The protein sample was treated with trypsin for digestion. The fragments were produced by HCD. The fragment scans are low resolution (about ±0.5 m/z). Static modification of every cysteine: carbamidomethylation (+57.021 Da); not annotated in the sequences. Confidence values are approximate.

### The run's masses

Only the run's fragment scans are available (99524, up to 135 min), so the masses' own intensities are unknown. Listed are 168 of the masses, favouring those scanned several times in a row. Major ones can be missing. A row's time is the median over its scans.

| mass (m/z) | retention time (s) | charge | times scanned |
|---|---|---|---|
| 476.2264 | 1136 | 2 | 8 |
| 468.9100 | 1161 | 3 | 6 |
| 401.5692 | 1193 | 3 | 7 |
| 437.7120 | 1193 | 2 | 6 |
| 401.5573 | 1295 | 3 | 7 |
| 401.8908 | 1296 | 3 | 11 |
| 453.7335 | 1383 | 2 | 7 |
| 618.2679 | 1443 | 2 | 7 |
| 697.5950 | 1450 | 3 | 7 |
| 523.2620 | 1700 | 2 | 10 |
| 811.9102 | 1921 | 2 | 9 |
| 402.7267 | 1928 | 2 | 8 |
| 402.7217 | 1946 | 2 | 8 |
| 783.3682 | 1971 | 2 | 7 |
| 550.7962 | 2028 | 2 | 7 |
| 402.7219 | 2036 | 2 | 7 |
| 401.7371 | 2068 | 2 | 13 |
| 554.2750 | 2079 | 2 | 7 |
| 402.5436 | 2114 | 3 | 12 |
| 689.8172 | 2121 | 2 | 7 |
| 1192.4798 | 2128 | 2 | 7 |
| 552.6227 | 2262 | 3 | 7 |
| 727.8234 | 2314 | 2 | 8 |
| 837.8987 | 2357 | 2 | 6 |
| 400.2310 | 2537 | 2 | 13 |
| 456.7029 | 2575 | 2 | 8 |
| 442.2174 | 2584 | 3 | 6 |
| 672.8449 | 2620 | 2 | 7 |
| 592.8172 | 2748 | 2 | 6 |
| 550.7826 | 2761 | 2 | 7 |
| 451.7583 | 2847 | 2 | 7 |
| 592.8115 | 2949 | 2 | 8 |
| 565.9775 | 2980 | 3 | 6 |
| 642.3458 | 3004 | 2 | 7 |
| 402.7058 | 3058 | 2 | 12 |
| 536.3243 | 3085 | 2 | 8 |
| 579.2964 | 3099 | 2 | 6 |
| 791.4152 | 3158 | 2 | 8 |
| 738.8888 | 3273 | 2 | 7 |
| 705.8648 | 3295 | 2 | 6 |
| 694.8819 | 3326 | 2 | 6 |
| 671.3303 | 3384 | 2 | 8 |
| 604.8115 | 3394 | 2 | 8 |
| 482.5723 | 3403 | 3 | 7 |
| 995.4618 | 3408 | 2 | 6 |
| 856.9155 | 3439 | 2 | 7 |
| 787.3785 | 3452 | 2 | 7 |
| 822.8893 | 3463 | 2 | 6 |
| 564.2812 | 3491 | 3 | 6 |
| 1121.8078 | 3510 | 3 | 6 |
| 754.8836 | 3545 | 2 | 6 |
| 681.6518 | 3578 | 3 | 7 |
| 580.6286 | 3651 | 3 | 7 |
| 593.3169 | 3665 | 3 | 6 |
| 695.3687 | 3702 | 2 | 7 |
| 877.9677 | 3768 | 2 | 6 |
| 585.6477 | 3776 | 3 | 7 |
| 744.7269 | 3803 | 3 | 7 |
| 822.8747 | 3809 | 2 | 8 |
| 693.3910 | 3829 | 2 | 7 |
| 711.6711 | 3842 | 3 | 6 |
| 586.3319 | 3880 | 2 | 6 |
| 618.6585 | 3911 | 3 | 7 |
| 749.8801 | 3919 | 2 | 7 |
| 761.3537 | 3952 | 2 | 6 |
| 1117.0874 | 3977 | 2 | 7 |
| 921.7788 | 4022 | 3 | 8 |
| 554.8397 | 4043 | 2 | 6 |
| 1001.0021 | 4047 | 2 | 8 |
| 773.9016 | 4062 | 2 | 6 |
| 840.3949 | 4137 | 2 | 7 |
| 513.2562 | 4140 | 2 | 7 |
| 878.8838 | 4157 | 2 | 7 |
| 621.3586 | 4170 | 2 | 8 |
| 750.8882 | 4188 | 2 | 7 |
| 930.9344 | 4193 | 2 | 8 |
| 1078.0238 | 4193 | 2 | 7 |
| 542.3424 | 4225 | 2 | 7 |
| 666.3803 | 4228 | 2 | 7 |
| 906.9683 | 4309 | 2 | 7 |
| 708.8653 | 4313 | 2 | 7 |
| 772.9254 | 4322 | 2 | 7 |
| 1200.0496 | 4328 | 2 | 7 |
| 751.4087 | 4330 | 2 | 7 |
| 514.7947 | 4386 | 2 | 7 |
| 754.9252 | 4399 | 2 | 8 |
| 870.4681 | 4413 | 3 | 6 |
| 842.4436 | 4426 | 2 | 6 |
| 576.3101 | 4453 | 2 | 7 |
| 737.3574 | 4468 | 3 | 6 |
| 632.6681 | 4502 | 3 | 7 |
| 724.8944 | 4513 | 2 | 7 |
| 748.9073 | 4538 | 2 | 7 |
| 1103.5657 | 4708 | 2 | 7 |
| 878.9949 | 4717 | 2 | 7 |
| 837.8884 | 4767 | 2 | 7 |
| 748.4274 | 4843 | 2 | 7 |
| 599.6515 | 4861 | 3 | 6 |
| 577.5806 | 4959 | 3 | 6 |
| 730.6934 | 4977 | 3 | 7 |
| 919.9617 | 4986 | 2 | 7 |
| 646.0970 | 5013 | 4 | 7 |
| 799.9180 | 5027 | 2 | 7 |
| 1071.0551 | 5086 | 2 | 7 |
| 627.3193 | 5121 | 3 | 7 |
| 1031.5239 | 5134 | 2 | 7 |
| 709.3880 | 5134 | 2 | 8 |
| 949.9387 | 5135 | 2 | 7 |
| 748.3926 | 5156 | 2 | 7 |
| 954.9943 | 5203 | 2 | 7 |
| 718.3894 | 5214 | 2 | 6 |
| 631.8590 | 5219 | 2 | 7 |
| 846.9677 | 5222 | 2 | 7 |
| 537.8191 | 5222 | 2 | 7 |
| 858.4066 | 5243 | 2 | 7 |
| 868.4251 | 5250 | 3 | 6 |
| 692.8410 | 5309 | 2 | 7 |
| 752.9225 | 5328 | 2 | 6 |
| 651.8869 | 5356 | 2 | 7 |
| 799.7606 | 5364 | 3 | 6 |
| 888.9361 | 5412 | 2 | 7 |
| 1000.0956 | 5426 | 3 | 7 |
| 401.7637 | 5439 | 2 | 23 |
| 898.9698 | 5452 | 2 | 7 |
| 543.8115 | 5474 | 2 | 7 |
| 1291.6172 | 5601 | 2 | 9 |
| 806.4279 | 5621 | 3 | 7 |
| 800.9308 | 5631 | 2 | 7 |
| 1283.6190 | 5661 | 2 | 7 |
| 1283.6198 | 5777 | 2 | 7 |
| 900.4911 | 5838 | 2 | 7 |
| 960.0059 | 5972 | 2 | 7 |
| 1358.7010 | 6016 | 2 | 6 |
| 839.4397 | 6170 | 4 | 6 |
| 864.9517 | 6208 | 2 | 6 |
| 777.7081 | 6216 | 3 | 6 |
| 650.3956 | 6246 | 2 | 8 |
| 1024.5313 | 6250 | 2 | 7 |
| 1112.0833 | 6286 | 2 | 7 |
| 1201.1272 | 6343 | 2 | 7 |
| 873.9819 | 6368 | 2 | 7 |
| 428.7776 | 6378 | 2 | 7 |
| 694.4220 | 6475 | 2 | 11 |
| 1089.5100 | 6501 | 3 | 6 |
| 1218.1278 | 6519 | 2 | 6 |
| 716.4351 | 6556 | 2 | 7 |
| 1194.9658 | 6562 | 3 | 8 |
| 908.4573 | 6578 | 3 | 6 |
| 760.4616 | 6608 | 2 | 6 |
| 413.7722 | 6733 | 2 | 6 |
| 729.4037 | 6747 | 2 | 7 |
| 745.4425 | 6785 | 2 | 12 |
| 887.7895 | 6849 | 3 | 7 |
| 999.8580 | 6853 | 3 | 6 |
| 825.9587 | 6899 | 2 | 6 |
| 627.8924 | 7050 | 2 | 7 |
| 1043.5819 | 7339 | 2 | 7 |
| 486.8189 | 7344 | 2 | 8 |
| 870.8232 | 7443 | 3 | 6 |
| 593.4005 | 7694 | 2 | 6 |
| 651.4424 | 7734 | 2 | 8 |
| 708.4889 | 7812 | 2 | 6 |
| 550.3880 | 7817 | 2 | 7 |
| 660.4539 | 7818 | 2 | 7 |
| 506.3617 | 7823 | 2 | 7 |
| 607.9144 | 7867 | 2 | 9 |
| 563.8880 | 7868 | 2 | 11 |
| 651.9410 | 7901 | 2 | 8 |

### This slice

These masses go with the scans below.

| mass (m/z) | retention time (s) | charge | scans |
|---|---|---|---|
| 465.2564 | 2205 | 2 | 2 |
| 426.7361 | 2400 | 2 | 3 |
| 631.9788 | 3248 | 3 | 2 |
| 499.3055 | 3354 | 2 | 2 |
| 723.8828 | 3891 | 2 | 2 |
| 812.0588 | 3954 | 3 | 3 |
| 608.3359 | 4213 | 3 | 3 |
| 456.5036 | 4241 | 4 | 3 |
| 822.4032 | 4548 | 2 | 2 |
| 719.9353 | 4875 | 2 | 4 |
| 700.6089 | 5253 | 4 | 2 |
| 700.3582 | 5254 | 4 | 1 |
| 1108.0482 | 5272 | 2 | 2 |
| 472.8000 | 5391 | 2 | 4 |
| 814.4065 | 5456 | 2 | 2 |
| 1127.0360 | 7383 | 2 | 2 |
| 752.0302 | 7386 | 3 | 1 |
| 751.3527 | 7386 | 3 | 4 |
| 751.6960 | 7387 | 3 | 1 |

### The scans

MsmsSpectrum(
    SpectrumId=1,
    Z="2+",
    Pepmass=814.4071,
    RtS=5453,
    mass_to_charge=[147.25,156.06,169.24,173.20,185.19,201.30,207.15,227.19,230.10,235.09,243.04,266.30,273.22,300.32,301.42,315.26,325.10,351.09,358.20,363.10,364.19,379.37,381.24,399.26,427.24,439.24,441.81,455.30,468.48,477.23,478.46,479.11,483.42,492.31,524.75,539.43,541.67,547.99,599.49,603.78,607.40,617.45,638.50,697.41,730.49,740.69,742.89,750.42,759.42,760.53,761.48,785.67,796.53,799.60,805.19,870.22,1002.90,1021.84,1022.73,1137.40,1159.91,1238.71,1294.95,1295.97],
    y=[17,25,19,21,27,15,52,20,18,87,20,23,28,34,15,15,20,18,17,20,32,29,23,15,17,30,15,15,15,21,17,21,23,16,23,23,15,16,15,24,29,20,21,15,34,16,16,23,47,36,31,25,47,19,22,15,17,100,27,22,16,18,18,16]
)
Interpretation: YAVGQGPMWVVVNAH (high)
Fragment annotation:
- 156.06: y1 +H
- 227.19: y2 +A
- 539.43: y5 +VVN
- 638.50: y6 +V
- 697.41: y13^2+
- 235.09: b2 +YA
- 207.15: a2
- 363.10: a4
- 805.19: prec-H2O^2+

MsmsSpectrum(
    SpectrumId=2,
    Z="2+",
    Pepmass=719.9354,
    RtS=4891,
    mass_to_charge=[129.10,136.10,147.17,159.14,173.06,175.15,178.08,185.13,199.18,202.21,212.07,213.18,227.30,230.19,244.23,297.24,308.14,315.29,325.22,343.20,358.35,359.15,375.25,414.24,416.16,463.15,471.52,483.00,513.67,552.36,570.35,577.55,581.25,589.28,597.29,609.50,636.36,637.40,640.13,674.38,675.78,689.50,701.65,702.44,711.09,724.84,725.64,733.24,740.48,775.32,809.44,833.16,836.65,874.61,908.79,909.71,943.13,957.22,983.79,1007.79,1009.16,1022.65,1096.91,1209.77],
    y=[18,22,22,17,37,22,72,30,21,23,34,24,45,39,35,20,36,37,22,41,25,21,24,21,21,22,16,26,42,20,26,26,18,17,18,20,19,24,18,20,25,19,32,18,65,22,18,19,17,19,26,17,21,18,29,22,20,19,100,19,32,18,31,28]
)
Interpretation: QTLLGNSLVVVAPK (high)
Fragment annotation:
- 147.17: y1 +K
- 244.23: y2 +P
- 414.24: y4 +VA
- 983.79: y10
- 1096.91: y11 +L
- 1209.77: y12 +L
- 230.19: b2 +QT
- 343.20: b3 +L
- 129.10: y1-H2O
- 297.24: y3-H2O
- 212.07: b2-H2O
- 325.22: b3-H2O
- 609.50: b6-H2O
- 809.44: b8-H2O
- 1007.79: b10-H2O
- 202.21: a2
- 315.29: y3 or a3
- 513.67: y5 or b5
- 711.09: prec-H2O^2+

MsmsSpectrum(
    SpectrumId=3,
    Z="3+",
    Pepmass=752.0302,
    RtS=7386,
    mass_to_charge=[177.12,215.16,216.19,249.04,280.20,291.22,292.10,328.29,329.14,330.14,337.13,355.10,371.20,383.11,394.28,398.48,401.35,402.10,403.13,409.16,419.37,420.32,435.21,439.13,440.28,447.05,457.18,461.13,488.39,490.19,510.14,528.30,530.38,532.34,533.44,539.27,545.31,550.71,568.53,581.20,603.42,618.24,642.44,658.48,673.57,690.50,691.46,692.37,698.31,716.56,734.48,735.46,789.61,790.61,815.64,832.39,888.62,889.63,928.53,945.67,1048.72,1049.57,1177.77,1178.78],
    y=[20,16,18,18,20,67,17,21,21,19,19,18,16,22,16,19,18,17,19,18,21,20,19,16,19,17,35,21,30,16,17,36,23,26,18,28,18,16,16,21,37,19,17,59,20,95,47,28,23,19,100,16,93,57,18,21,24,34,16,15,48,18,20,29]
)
Interpretation: QSEEAISSMLECVVSALQSGK isolated at M+1 (very high)
Fragment annotation:
- 291.22: y3 +SGK
- 419.37: y4 +Q
- 532.34: y5 +L
- 603.42: y6 +A
- 690.50: y7 +S
- 789.61: y8 +V
- 888.62: y9 +V
- 1048.72: y10 +C
- 1177.77: y11 +E
- 216.19: b2 +QS
- 545.31: b5 +EEA
- 658.48: b6 +I
- 832.39: b8 +SS
- 401.35: y4-H2O
- 328.29: b3-NH3
- 457.18: b4-NH3
- 528.30: b5-NH3
- 691.46: y7 M+1
- 790.61: y8 M+1
- 1049.57: y10 M+1

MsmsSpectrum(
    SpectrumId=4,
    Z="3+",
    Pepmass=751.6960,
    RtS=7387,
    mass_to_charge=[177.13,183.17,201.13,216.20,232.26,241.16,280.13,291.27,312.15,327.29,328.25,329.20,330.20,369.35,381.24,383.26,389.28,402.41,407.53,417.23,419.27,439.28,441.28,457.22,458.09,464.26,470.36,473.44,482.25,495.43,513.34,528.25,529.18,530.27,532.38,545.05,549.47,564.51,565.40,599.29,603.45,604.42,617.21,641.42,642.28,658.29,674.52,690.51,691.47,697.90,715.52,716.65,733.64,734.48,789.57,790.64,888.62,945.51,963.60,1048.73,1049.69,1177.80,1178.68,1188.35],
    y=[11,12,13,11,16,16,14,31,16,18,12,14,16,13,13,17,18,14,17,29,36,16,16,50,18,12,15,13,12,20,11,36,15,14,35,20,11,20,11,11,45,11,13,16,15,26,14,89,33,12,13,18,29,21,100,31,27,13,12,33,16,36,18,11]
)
Interpretation: QSEEAISSMLECVVSALQSGK (very high)
Fragment annotation:
- 291.27: y3 +SGK
- 419.27: y4 +Q
- 532.38: y5 +L
- 603.45: y6 +A
- 690.51: y7 +S
- 789.57: y8 +V
- 888.62: y9 +V
- 1048.73: y10 +C
- 1177.80: y11 +E
- 216.20: b2 +QS
- 658.29: b6
- 963.60: b9 +SSM
- 327.29: b3-H2O
- 457.22: b4-NH3
- 528.25: b5-NH3
- 641.42: b6-NH3
- 945.51: b9-H2O
- 674.52: b12-H2O^2+
- 458.09: b4-NH3 M+1
- 529.18: b5-NH3 M+1
- 604.42: y6 M+1
- 691.47: y7 M+1
- 790.64: y8 M+1
- 1049.69: y10 M+1
- 1178.68: y11 M+1

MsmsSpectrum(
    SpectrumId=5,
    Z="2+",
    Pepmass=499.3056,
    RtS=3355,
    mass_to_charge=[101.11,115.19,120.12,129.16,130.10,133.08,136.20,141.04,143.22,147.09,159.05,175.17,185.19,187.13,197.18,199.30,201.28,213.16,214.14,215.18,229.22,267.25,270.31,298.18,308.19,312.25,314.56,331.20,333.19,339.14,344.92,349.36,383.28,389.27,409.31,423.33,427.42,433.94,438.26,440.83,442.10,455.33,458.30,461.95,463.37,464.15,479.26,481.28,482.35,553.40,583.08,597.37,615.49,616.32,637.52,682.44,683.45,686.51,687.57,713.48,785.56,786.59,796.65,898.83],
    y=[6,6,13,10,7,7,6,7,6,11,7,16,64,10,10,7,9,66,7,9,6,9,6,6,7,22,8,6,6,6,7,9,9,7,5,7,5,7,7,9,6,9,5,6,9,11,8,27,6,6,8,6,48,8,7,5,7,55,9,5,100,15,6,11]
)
Interpretation: VLVAPELTR (very high)
Fragment annotation:
- 175.17: y1 +R
- 389.27: y3 +LT
- 615.49: y5 +PE
- 686.51: y6 +A
- 785.56: y7 +V
- 898.83: y8 +L
- 213.16: b2 +VL
- 312.25: b3 +V
- 383.28: b4 +A
- 597.37: y5-H2O
- 185.19: a2
- 616.32: y5 M+1
- 687.57: y6 M+1
- 786.59: y7 M+1

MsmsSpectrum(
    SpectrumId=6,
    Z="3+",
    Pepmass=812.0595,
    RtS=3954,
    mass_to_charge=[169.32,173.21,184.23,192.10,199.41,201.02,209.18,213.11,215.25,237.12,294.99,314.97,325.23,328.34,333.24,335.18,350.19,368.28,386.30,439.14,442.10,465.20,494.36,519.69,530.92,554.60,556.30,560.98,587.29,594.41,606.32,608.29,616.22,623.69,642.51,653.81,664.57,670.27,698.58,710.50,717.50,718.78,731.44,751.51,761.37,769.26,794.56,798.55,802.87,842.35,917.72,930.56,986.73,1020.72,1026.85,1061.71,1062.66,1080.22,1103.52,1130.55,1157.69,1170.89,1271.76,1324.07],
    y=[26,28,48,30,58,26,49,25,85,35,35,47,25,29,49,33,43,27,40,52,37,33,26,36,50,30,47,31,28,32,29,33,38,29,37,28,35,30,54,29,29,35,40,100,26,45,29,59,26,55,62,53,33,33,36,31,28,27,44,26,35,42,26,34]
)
Interpretation: HVNVEGDVHGFDVVAQPTEAEGK (high)
Fragment annotation:
- 333.24: y3 +EGK
- 731.44: y7
- 930.56: y9 +AQ
- 842.35: y16^2+
- 237.12: b2 +HV
- 751.51: b7
- 494.36: b9^2+ +VH
- 653.81: b12^2+ +GFD
- 587.29: b11-H2O^2+
- 209.18: a2

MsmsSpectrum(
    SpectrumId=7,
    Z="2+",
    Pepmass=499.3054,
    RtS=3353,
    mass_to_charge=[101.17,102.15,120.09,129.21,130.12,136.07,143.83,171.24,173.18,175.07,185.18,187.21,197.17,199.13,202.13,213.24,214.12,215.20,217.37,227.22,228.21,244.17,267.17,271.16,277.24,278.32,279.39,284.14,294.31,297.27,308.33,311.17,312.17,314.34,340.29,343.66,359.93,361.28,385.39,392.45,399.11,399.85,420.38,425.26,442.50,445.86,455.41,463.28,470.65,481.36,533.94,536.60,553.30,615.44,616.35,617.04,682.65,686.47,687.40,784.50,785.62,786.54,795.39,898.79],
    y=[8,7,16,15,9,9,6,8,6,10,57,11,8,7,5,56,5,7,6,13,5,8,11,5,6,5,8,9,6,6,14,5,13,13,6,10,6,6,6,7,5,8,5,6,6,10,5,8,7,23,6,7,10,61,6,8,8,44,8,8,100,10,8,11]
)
The same precursor as scan 5 and at about the same time. The peaks in common include that scan's b2, b3, y1, y5, y6, y7 and y8.
Interpretation: VLVAPELTR (high)
Fragment annotation:
- 175.07: y1 +R
- 615.44: y5
- 308.33: y5^2+
- 686.47: y6 +A
- 785.62: y7 +V
- 898.79: y8 +L
- 213.24: b2 +VL
- 312.17: b3 +V
- 294.31: b3-H2O
- 185.18: a2
- 284.14: a3
- 616.35: y5 M+1
- 687.40: y6 M+1
- 786.54: y7 M+1

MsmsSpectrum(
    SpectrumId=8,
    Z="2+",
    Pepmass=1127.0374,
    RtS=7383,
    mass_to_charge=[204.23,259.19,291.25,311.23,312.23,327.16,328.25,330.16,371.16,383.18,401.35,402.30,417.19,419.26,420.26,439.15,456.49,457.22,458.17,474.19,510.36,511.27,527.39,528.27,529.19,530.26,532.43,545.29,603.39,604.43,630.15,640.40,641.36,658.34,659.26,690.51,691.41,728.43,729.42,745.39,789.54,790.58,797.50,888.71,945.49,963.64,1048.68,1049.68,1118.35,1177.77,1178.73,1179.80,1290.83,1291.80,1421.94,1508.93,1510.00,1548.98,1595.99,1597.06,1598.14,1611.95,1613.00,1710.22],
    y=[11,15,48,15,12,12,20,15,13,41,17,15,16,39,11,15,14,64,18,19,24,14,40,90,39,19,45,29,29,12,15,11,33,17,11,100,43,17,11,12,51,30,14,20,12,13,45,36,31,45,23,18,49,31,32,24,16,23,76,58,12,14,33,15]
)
The same neutral mass as scan 4, at another charge and at about the same time. The peaks in common include that scan's y4, y5, y6, y7, y8, y9, y10 and y11.
Interpretation: QSEEAISSMLECVVSALQSGK (very high)
Fragment annotation:
- 204.23: y2 +GK
- 291.25: y3 +S
- 419.26: y4 +Q
- 532.43: y5 +L
- 603.39: y6 +A
- 690.51: y7 +S
- 789.54: y8 +V
- 888.71: y9 +V
- 1048.68: y10 +C
- 1177.77: y11 +E
- 1290.83: y12 +L
- 1421.94: y13 +M
- 1508.93: y14 +S
- 1595.99: y15 +S
- 474.19: b4
- 545.29: b5 +A
- 658.34: b6 +I
- 745.39: b7 +S
- 963.64: b9 +SM
- 401.35: y4-H2O
- 327.16: b3-H2O
- 328.25: b3-NH3
- 457.22: b4-NH3
- 527.39: b5-H2O
- 528.27: b5-NH3
- 640.40: b6-H2O
- 641.36: b6-NH3
- 728.43: b7-NH3
- 945.49: b9-H2O
- 1118.35: prec-H2O^2+
- 420.26: y4 M+1
- 458.17: b4-NH3 M+1
- 529.19: b5-NH3 M+1
- 604.43: y6 M+1
- 691.41: y7 M+1
- 790.58: y8 M+1
- 1049.68: y10 M+1
- 1178.73: y11 M+1
- 1291.80: y12 M+1
- 1510.00: y14 M+1
- 1597.06: y15 M+1

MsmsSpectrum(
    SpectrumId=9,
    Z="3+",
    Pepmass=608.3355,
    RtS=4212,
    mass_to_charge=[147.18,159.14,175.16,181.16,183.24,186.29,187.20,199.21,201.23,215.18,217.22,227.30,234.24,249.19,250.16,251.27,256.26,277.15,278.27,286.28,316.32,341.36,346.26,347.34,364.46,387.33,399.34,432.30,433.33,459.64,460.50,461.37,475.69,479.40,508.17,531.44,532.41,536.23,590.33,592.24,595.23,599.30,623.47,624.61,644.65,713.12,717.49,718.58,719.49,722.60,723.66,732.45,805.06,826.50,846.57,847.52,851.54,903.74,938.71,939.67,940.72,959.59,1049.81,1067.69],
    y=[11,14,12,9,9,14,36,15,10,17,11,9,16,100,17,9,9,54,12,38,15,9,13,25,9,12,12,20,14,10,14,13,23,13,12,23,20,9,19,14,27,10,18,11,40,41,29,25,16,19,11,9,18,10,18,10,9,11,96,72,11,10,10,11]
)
Interpretation: DVALHVAAERPQFLTR (very high)
Fragment annotation:
- 175.16: y1 +R
- 713.12: y12^2+
- 805.06: y14^2+ +AL
- 215.18: b2 +DV
- 286.28: b3 +A
- 399.34: b4 +L
- 187.20: a2
- 536.23: y4 or b5
- 644.65: y11^2+ or b12^2+

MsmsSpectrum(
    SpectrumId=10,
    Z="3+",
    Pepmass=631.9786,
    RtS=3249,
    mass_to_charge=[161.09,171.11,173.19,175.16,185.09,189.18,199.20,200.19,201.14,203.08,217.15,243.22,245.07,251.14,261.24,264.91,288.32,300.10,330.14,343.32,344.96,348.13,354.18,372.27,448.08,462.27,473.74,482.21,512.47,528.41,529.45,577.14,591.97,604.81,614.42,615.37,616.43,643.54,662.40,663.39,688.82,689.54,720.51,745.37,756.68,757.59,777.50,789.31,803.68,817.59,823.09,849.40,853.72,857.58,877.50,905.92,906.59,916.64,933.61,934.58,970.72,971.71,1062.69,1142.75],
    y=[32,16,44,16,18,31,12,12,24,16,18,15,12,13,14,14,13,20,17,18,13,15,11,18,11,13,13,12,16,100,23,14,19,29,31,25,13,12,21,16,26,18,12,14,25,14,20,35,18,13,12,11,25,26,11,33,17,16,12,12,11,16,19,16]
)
Interpretation: TSESLSM(ox)GDLTLDPQKR (very high)
Fragment annotation:
- 175.16: y1 +R
- 528.41: y4 +PQK
- 264.91: y4^2+
- 643.54: y5 +D
- 857.58: y7 +TL
- 970.72: y8 +L
- 1142.75: y10 +GD
- 745.37: y13^2+ +LSM(ox)
- 789.31: y14^2+ +S
- 853.72: y15^2+ +E
- 189.18: b2 +TS
- 171.11: b2-H2O
- 161.09: a2
- 529.45: y4 M+1

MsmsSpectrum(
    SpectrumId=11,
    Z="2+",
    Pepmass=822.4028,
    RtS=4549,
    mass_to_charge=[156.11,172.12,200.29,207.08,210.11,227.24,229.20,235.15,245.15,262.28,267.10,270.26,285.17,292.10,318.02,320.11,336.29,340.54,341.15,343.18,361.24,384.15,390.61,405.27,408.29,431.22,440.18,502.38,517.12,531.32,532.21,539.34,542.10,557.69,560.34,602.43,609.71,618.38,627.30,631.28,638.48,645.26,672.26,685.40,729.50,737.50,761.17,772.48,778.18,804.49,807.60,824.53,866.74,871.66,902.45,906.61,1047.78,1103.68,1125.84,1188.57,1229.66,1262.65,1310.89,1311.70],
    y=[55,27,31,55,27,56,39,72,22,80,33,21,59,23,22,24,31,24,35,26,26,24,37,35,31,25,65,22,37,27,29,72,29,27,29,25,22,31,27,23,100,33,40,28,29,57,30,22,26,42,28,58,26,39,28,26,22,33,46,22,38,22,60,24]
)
Relative to scan 1, this peptide measures about 15.99 Da heavier. Shared peaks include scan 1's b2, y1, y2, y5 and y6.
Interpretation: YAVGQGPM(ox)WVVVNAH (very high)
Fragment annotation:
- 156.11: y1 +H
- 227.24: y2 +A
- 341.15: y3 +N
- 440.18: y4 +V
- 539.34: y5 +V
- 638.48: y6 +V
- 824.53: y7 +W
- 1125.84: y10 +GPM(ox)
- 627.30: y11^2+ +Q
- 1310.89: y12 +G
- 235.15: b2 +YA
- 502.38: b5-NH3
- 207.08: a2
- 1311.70: y12 M+1

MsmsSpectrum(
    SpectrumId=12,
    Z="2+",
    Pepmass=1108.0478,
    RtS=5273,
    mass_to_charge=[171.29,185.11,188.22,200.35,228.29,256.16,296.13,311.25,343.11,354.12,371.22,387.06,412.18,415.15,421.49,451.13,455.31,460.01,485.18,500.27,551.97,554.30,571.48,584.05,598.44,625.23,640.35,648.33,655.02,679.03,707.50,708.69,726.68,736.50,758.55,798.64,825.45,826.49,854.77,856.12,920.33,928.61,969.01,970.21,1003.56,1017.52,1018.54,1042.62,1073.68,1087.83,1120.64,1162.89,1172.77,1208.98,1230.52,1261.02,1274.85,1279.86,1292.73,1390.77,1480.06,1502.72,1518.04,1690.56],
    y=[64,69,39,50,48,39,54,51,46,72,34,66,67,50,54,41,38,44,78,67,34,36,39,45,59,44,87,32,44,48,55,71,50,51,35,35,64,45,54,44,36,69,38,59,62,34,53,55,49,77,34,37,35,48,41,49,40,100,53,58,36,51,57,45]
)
Interpretation: QVDAALVQEPWGAIM(ox)EGQGAK isolated at M+1 (moderate); alternatively VQDAALVQEPWGAIM(ox)EGQGAK isolated at M+1 (very low)
These differ by one swap of neighbours.
Fragment annotation (first sequence):
- 736.50: y7
- 920.33: y9 +AI
- 1518.04: y14
- 228.29: b2 +QV
- 343.11: b3 +D
- 485.18: b5 +AA
- 598.44: b6 +L
- 825.45: b8 +VQ
- 200.35: a2 or y2-H2O

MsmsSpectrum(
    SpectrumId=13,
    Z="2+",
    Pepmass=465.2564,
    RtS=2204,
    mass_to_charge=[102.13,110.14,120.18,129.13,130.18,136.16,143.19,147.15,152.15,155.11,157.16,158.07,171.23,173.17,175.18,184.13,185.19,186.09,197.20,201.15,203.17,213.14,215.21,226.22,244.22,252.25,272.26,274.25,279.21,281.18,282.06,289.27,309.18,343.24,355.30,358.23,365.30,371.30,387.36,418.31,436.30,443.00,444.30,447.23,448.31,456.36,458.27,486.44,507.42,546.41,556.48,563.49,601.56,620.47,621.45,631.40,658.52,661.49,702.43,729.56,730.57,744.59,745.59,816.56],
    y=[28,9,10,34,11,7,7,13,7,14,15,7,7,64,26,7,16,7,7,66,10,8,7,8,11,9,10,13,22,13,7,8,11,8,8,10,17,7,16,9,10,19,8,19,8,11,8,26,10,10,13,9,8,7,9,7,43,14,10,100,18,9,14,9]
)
Interpretation: AEAGDVLVR (very high)
Fragment annotation:
- 175.18: y1 +R
- 274.25: y2 +V
- 387.36: y3 +L
- 486.44: y4 +V
- 601.56: y5 +D
- 658.52: y6 +G
- 729.56: y7 +A
- 365.30: y7^2+
- 201.15: b2 +AE
- 272.26: b3 +A
- 444.30: b5 +GD
- 157.16: y1-H2O
- 184.13: b2-NH3
- 173.17: a2
- 244.22: a3
- 456.36: prec-H2O^2+
- 730.57: y7 M+1

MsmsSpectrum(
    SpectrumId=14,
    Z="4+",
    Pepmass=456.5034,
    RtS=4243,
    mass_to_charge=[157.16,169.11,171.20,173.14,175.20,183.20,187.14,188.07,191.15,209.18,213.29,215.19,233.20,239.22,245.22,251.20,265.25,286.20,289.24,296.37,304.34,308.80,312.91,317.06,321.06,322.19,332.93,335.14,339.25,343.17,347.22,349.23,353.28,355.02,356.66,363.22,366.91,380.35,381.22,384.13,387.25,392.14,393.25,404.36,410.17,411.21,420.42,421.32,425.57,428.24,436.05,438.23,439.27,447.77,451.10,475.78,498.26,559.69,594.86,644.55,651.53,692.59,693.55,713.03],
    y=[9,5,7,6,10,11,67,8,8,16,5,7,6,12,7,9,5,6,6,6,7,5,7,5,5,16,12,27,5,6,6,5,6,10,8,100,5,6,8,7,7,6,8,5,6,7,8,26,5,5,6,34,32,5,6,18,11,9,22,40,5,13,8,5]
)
Same neutral mass as scan 9, in a different charge state. Shared peaks include scan 9's b2, b3, y1 and y12^2+.
Interpretation: DVALHVAAERPQFLTR (very high)
Fragment annotation:
- 175.20: y1 +R
- 332.93: y5^2+
- 559.69: y9^2+
- 594.86: y10^2+ +A
- 713.03: y12^2+ +HV
- 475.78: y12^3+
- 215.19: b2 +DV
- 286.20: b3 +A
- 355.02: b10^3+
- 157.16: y1-H2O
- 187.14: a2
- 381.22: b4-H2O or y6^2+
- 644.55: y11^2+ or b12^2+

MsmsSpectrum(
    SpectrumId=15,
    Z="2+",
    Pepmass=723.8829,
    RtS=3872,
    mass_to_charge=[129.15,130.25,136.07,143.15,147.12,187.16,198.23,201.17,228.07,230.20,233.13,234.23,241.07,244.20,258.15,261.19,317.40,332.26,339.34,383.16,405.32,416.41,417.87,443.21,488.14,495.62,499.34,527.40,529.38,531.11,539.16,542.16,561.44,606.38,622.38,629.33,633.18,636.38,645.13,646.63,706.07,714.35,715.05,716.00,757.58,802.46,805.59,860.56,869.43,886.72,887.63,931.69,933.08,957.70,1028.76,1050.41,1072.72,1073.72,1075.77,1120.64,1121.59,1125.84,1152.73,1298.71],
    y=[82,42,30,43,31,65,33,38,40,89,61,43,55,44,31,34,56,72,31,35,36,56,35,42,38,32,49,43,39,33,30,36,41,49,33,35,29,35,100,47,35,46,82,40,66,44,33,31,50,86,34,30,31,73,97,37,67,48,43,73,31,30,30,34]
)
Interpretation: GTPYAAQLAAADAVK (high)
Fragment annotation:
- 147.12: y1 +K
- 317.40: y3 +AV
- 886.72: y9
- 957.70: y10 +A
- 1028.76: y11 +A
- 561.44: b6
- 802.46: b8 +QL
- 715.05: prec-H2O^2+
- 136.07: immonium Y
- 887.63: y9 M+1

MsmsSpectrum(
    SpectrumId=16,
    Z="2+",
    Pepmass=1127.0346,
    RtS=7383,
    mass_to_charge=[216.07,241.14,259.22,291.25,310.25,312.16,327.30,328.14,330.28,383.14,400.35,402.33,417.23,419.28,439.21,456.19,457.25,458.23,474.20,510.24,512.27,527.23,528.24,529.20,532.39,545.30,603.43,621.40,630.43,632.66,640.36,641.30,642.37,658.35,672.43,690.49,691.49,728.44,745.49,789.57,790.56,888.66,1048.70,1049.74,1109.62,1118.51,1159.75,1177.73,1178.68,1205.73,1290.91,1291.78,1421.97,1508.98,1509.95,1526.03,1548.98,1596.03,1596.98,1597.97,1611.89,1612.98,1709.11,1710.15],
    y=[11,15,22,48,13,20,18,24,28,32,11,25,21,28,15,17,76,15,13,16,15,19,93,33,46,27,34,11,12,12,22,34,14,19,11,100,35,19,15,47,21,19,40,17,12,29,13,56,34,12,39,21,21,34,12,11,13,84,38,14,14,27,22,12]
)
The same precursor as scan 8 and at about the same time. The peaks in common include scan 8's y8, y9, y10, y11, y12, y13, y14 and y15.
Interpretation: QSEEAISSMLECVVSALQSGK (high)
Fragment annotation:
- 291.25: y3 +SGK
- 419.28: y4 +Q
- 532.39: y5 +L
- 603.43: y6 +A
- 690.49: y7 +S
- 789.57: y8 +V
- 888.66: y9 +V
- 1048.70: y10 +C
- 1177.73: y11 +E
- 1290.91: y12 +L
- 1421.97: y13 +M
- 1508.98: y14 +S
- 1596.03: y15 +S
- 1709.11: y16 +I
- 216.07: b2 +QS
- 474.20: b4 +EE
- 545.30: b5 +A
- 658.35: b6 +I
- 745.49: b7 +S
- 1205.73: b11
- 402.33: y4-NH3
- 672.43: y7-H2O
- 1159.75: y11-H2O
- 327.30: b3-H2O
- 328.14: b3-NH3
- 456.19: b4-H2O
- 457.25: b4-NH3
- 527.23: b5-H2O
- 528.24: b5-NH3
- 640.36: b6-H2O
- 641.30: b6-NH3
- 728.44: b7-NH3
- 630.43: a6
- 458.23: b4-NH3 M+1
- 529.20: b5-NH3 M+1
- 642.37: b6-NH3 M+1
- 691.49: y7 M+1
- 790.56: y8 M+1
- 1049.74: y10 M+1
- 1178.68: y11 M+1
- 1291.78: y12 M+1
- 1509.95: y14 M+1
- 1596.98: y15 M+1
- 1710.15: y16 M+1

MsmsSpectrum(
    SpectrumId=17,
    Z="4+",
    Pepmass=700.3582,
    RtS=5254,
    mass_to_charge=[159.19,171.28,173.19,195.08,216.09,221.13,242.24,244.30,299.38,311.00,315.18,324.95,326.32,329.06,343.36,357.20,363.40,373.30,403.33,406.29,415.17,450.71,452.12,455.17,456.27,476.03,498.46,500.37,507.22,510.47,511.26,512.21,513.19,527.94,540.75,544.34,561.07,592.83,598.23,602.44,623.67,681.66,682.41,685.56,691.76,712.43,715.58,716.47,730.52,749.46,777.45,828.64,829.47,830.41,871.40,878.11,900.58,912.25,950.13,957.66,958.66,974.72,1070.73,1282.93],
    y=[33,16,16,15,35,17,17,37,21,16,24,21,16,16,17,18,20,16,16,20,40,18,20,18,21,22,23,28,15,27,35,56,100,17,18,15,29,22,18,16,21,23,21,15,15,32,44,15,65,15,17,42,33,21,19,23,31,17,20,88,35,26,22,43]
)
Interpretation: REDVETVAGWSATNPEVEIPFKPAR (high)
Fragment annotation:
- 343.36: y3 +PAR
- 715.58: y6 +PFK
- 828.64: y7 +I
- 957.66: y8 +E
- 1282.93: y11 +PEV
- 749.46: y13^2+ +TN
- 950.13: y17^2+
- 500.37: b4
- 315.18: b5^2+ +E
- 730.52: b6 +T
- 900.58: b8 +VA
- 326.32: y3-NH3
- 712.43: b6-H2O
- 373.30: a3
- 415.17: y7^2+ or b7^2+
- 159.19: immonium W
- 716.47: y6 M+1
- 958.66: y8 M+1

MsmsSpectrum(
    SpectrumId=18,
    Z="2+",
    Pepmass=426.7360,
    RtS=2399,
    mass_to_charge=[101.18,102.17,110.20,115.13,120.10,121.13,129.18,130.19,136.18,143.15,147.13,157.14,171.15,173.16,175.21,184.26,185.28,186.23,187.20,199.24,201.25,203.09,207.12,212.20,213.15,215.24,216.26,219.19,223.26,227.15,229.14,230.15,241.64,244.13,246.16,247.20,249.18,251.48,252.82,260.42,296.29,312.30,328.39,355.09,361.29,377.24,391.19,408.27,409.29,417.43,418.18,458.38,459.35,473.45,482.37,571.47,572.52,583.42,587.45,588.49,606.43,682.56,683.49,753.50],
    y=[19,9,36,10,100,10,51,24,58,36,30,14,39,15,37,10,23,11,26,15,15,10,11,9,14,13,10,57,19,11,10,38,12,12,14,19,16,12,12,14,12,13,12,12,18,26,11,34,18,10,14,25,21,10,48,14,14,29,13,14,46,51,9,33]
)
Interpretation: VFTQMVK (very high)
Fragment annotation:
- 147.13: y1 +K
- 246.16: y2 +V
- 377.24: y3 +M
- 606.43: y5 +TQ
- 753.50: y6 +F
- 247.20: b2 +VF
- 129.18: y1-H2O
- 229.14: b2-H2O
- 458.38: b4-H2O
- 219.19: a2
- 120.10: immonium F

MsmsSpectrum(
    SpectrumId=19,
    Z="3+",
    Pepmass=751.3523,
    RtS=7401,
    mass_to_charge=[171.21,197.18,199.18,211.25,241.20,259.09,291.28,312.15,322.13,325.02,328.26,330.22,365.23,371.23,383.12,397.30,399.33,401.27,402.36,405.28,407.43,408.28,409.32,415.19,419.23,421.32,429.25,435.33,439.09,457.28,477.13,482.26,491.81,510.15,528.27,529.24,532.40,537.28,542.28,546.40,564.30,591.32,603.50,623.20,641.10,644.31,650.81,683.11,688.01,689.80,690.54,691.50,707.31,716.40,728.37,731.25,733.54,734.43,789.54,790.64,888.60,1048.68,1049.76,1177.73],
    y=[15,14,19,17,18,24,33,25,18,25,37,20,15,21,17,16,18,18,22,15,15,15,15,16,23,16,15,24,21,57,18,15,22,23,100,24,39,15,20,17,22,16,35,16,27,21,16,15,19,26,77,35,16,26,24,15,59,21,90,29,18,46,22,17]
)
Against scan 16, this peptide measures about 1.02 Da lighter. The peaks in common include that scan's y4, y5, y6, y7, y8, y9, y10 and y11.
Interpretation: (pyro)-QSEEAISSM(ox)LECVVSALQSGK (very high)
Fragment annotation:
- 291.28: y3 +SGK
- 419.23: y4 +Q
- 532.40: y5 +L
- 603.50: y6 +A
- 690.54: y7 +S
- 789.54: y8 +V
- 888.60: y9 +V
- 1048.68: y10 +C
- 1177.73: y11 +E
- 199.18: b2 +(pyro)-QS
- 328.26: b3 +E
- 457.28: b4 +E
- 528.27: b5 +A
- 728.37: b7 +IS
- 683.11: b12^2+
- 401.27: y4-H2O
- 171.21: a2
- 429.25: a4
- 529.24: b5 M+1
- 691.50: y7 M+1
- 790.64: y8 M+1
- 1049.76: y10 M+1

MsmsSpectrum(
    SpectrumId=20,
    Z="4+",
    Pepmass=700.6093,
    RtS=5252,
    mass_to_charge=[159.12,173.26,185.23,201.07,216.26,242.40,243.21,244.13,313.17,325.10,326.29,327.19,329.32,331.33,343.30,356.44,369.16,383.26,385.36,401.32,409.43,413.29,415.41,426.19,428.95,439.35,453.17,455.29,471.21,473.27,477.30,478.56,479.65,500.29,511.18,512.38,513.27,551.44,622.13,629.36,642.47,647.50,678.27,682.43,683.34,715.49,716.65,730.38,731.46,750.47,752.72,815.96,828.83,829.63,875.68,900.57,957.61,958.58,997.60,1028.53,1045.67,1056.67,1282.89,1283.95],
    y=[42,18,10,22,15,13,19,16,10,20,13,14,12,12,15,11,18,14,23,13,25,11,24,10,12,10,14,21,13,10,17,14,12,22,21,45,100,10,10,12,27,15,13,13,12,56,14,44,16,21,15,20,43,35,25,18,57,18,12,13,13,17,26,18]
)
Interpretation: REDVETVAGWSATNPEVEIPFKPAR isolated at M+1 (very high)
Fragment annotation:
- 343.30: y3 +PAR
- 715.49: y6 +PFK
- 1056.67: y9 +VEI
- 1282.89: y11 +PE
- 401.32: b3 +RED
- 629.36: b5 +VE
- 730.38: b6 +T
- 900.57: b8 +VA
- 383.26: b3-H2O
- 500.29: b4 or y13^3+
- 828.83: y15^2+ or y7
- 957.61: y8 or b9
- 159.12: immonium W
- 716.65: y6 M+1
- 731.46: b6 M+1
- 1283.95: y11 M+1

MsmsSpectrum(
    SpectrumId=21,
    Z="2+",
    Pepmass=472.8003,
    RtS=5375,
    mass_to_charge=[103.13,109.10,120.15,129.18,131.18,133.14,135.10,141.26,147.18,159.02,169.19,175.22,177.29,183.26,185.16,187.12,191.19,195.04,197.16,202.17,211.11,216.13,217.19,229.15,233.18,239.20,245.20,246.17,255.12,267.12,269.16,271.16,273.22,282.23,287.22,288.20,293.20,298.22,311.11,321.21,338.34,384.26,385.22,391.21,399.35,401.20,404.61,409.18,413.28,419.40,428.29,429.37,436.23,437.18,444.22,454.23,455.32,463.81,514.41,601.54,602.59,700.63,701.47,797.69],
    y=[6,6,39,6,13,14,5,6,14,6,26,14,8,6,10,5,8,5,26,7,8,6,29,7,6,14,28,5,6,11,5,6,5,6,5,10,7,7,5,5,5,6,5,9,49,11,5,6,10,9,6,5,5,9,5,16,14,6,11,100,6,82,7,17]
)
Interpretation: FPVSLLLR (very high)
Fragment annotation:
- 175.22: y1 +R
- 288.20: y2 +L
- 401.20: y3 +L
- 514.41: y4 +L
- 601.54: y5 +S
- 700.63: y6 +V
- 797.69: y7 +P
- 399.35: y7^2+
- 245.20: b2 +FP
- 271.16: y2-NH3
- 384.26: y3-NH3
- 413.28: b4-H2O
- 217.19: a2
- 602.59: y5 M+1
- 701.47: y6 M+1

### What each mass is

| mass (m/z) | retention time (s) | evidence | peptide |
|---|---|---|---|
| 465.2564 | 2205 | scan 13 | AEAGDVLVR |
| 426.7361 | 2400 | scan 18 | VFTQMVK |
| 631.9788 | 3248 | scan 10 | TSESLSM(ox)GDLTLDPQKR |
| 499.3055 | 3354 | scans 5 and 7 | VLVAPELTR |
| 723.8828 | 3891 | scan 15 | GTPYAAQLAAADAVK |
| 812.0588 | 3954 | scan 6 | HVNVEGDVHGFDVVAQPTEAEGK |
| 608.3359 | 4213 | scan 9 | DVALHVAAERPQFLTR |
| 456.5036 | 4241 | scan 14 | DVALHVAAERPQFLTR |
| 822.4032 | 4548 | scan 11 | YAVGQGPM(ox)WVVVNAH |
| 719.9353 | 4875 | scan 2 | QTLLGNSLVVVAPK |
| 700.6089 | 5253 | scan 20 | REDVETVAGWSATNPEVEIPFKPAR isolated at M+1 |
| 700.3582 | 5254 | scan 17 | REDVETVAGWSATNPEVEIPFKPAR |
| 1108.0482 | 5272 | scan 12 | QVDAALVQEPWGAIM(ox)EGQGAK isolated at M+1 (uncertain) |
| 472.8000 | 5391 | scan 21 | FPVSLLLR |
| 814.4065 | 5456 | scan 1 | YAVGQGPMWVVVNAH |
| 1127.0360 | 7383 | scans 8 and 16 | QSEEAISSMLECVVSALQSGK |
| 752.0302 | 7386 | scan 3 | QSEEAISSMLECVVSALQSGK isolated at M+1 |
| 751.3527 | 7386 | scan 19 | (pyro)-QSEEAISSM(ox)LECVVSALQSGK |
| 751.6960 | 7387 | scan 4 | QSEEAISSMLECVVSALQSGK |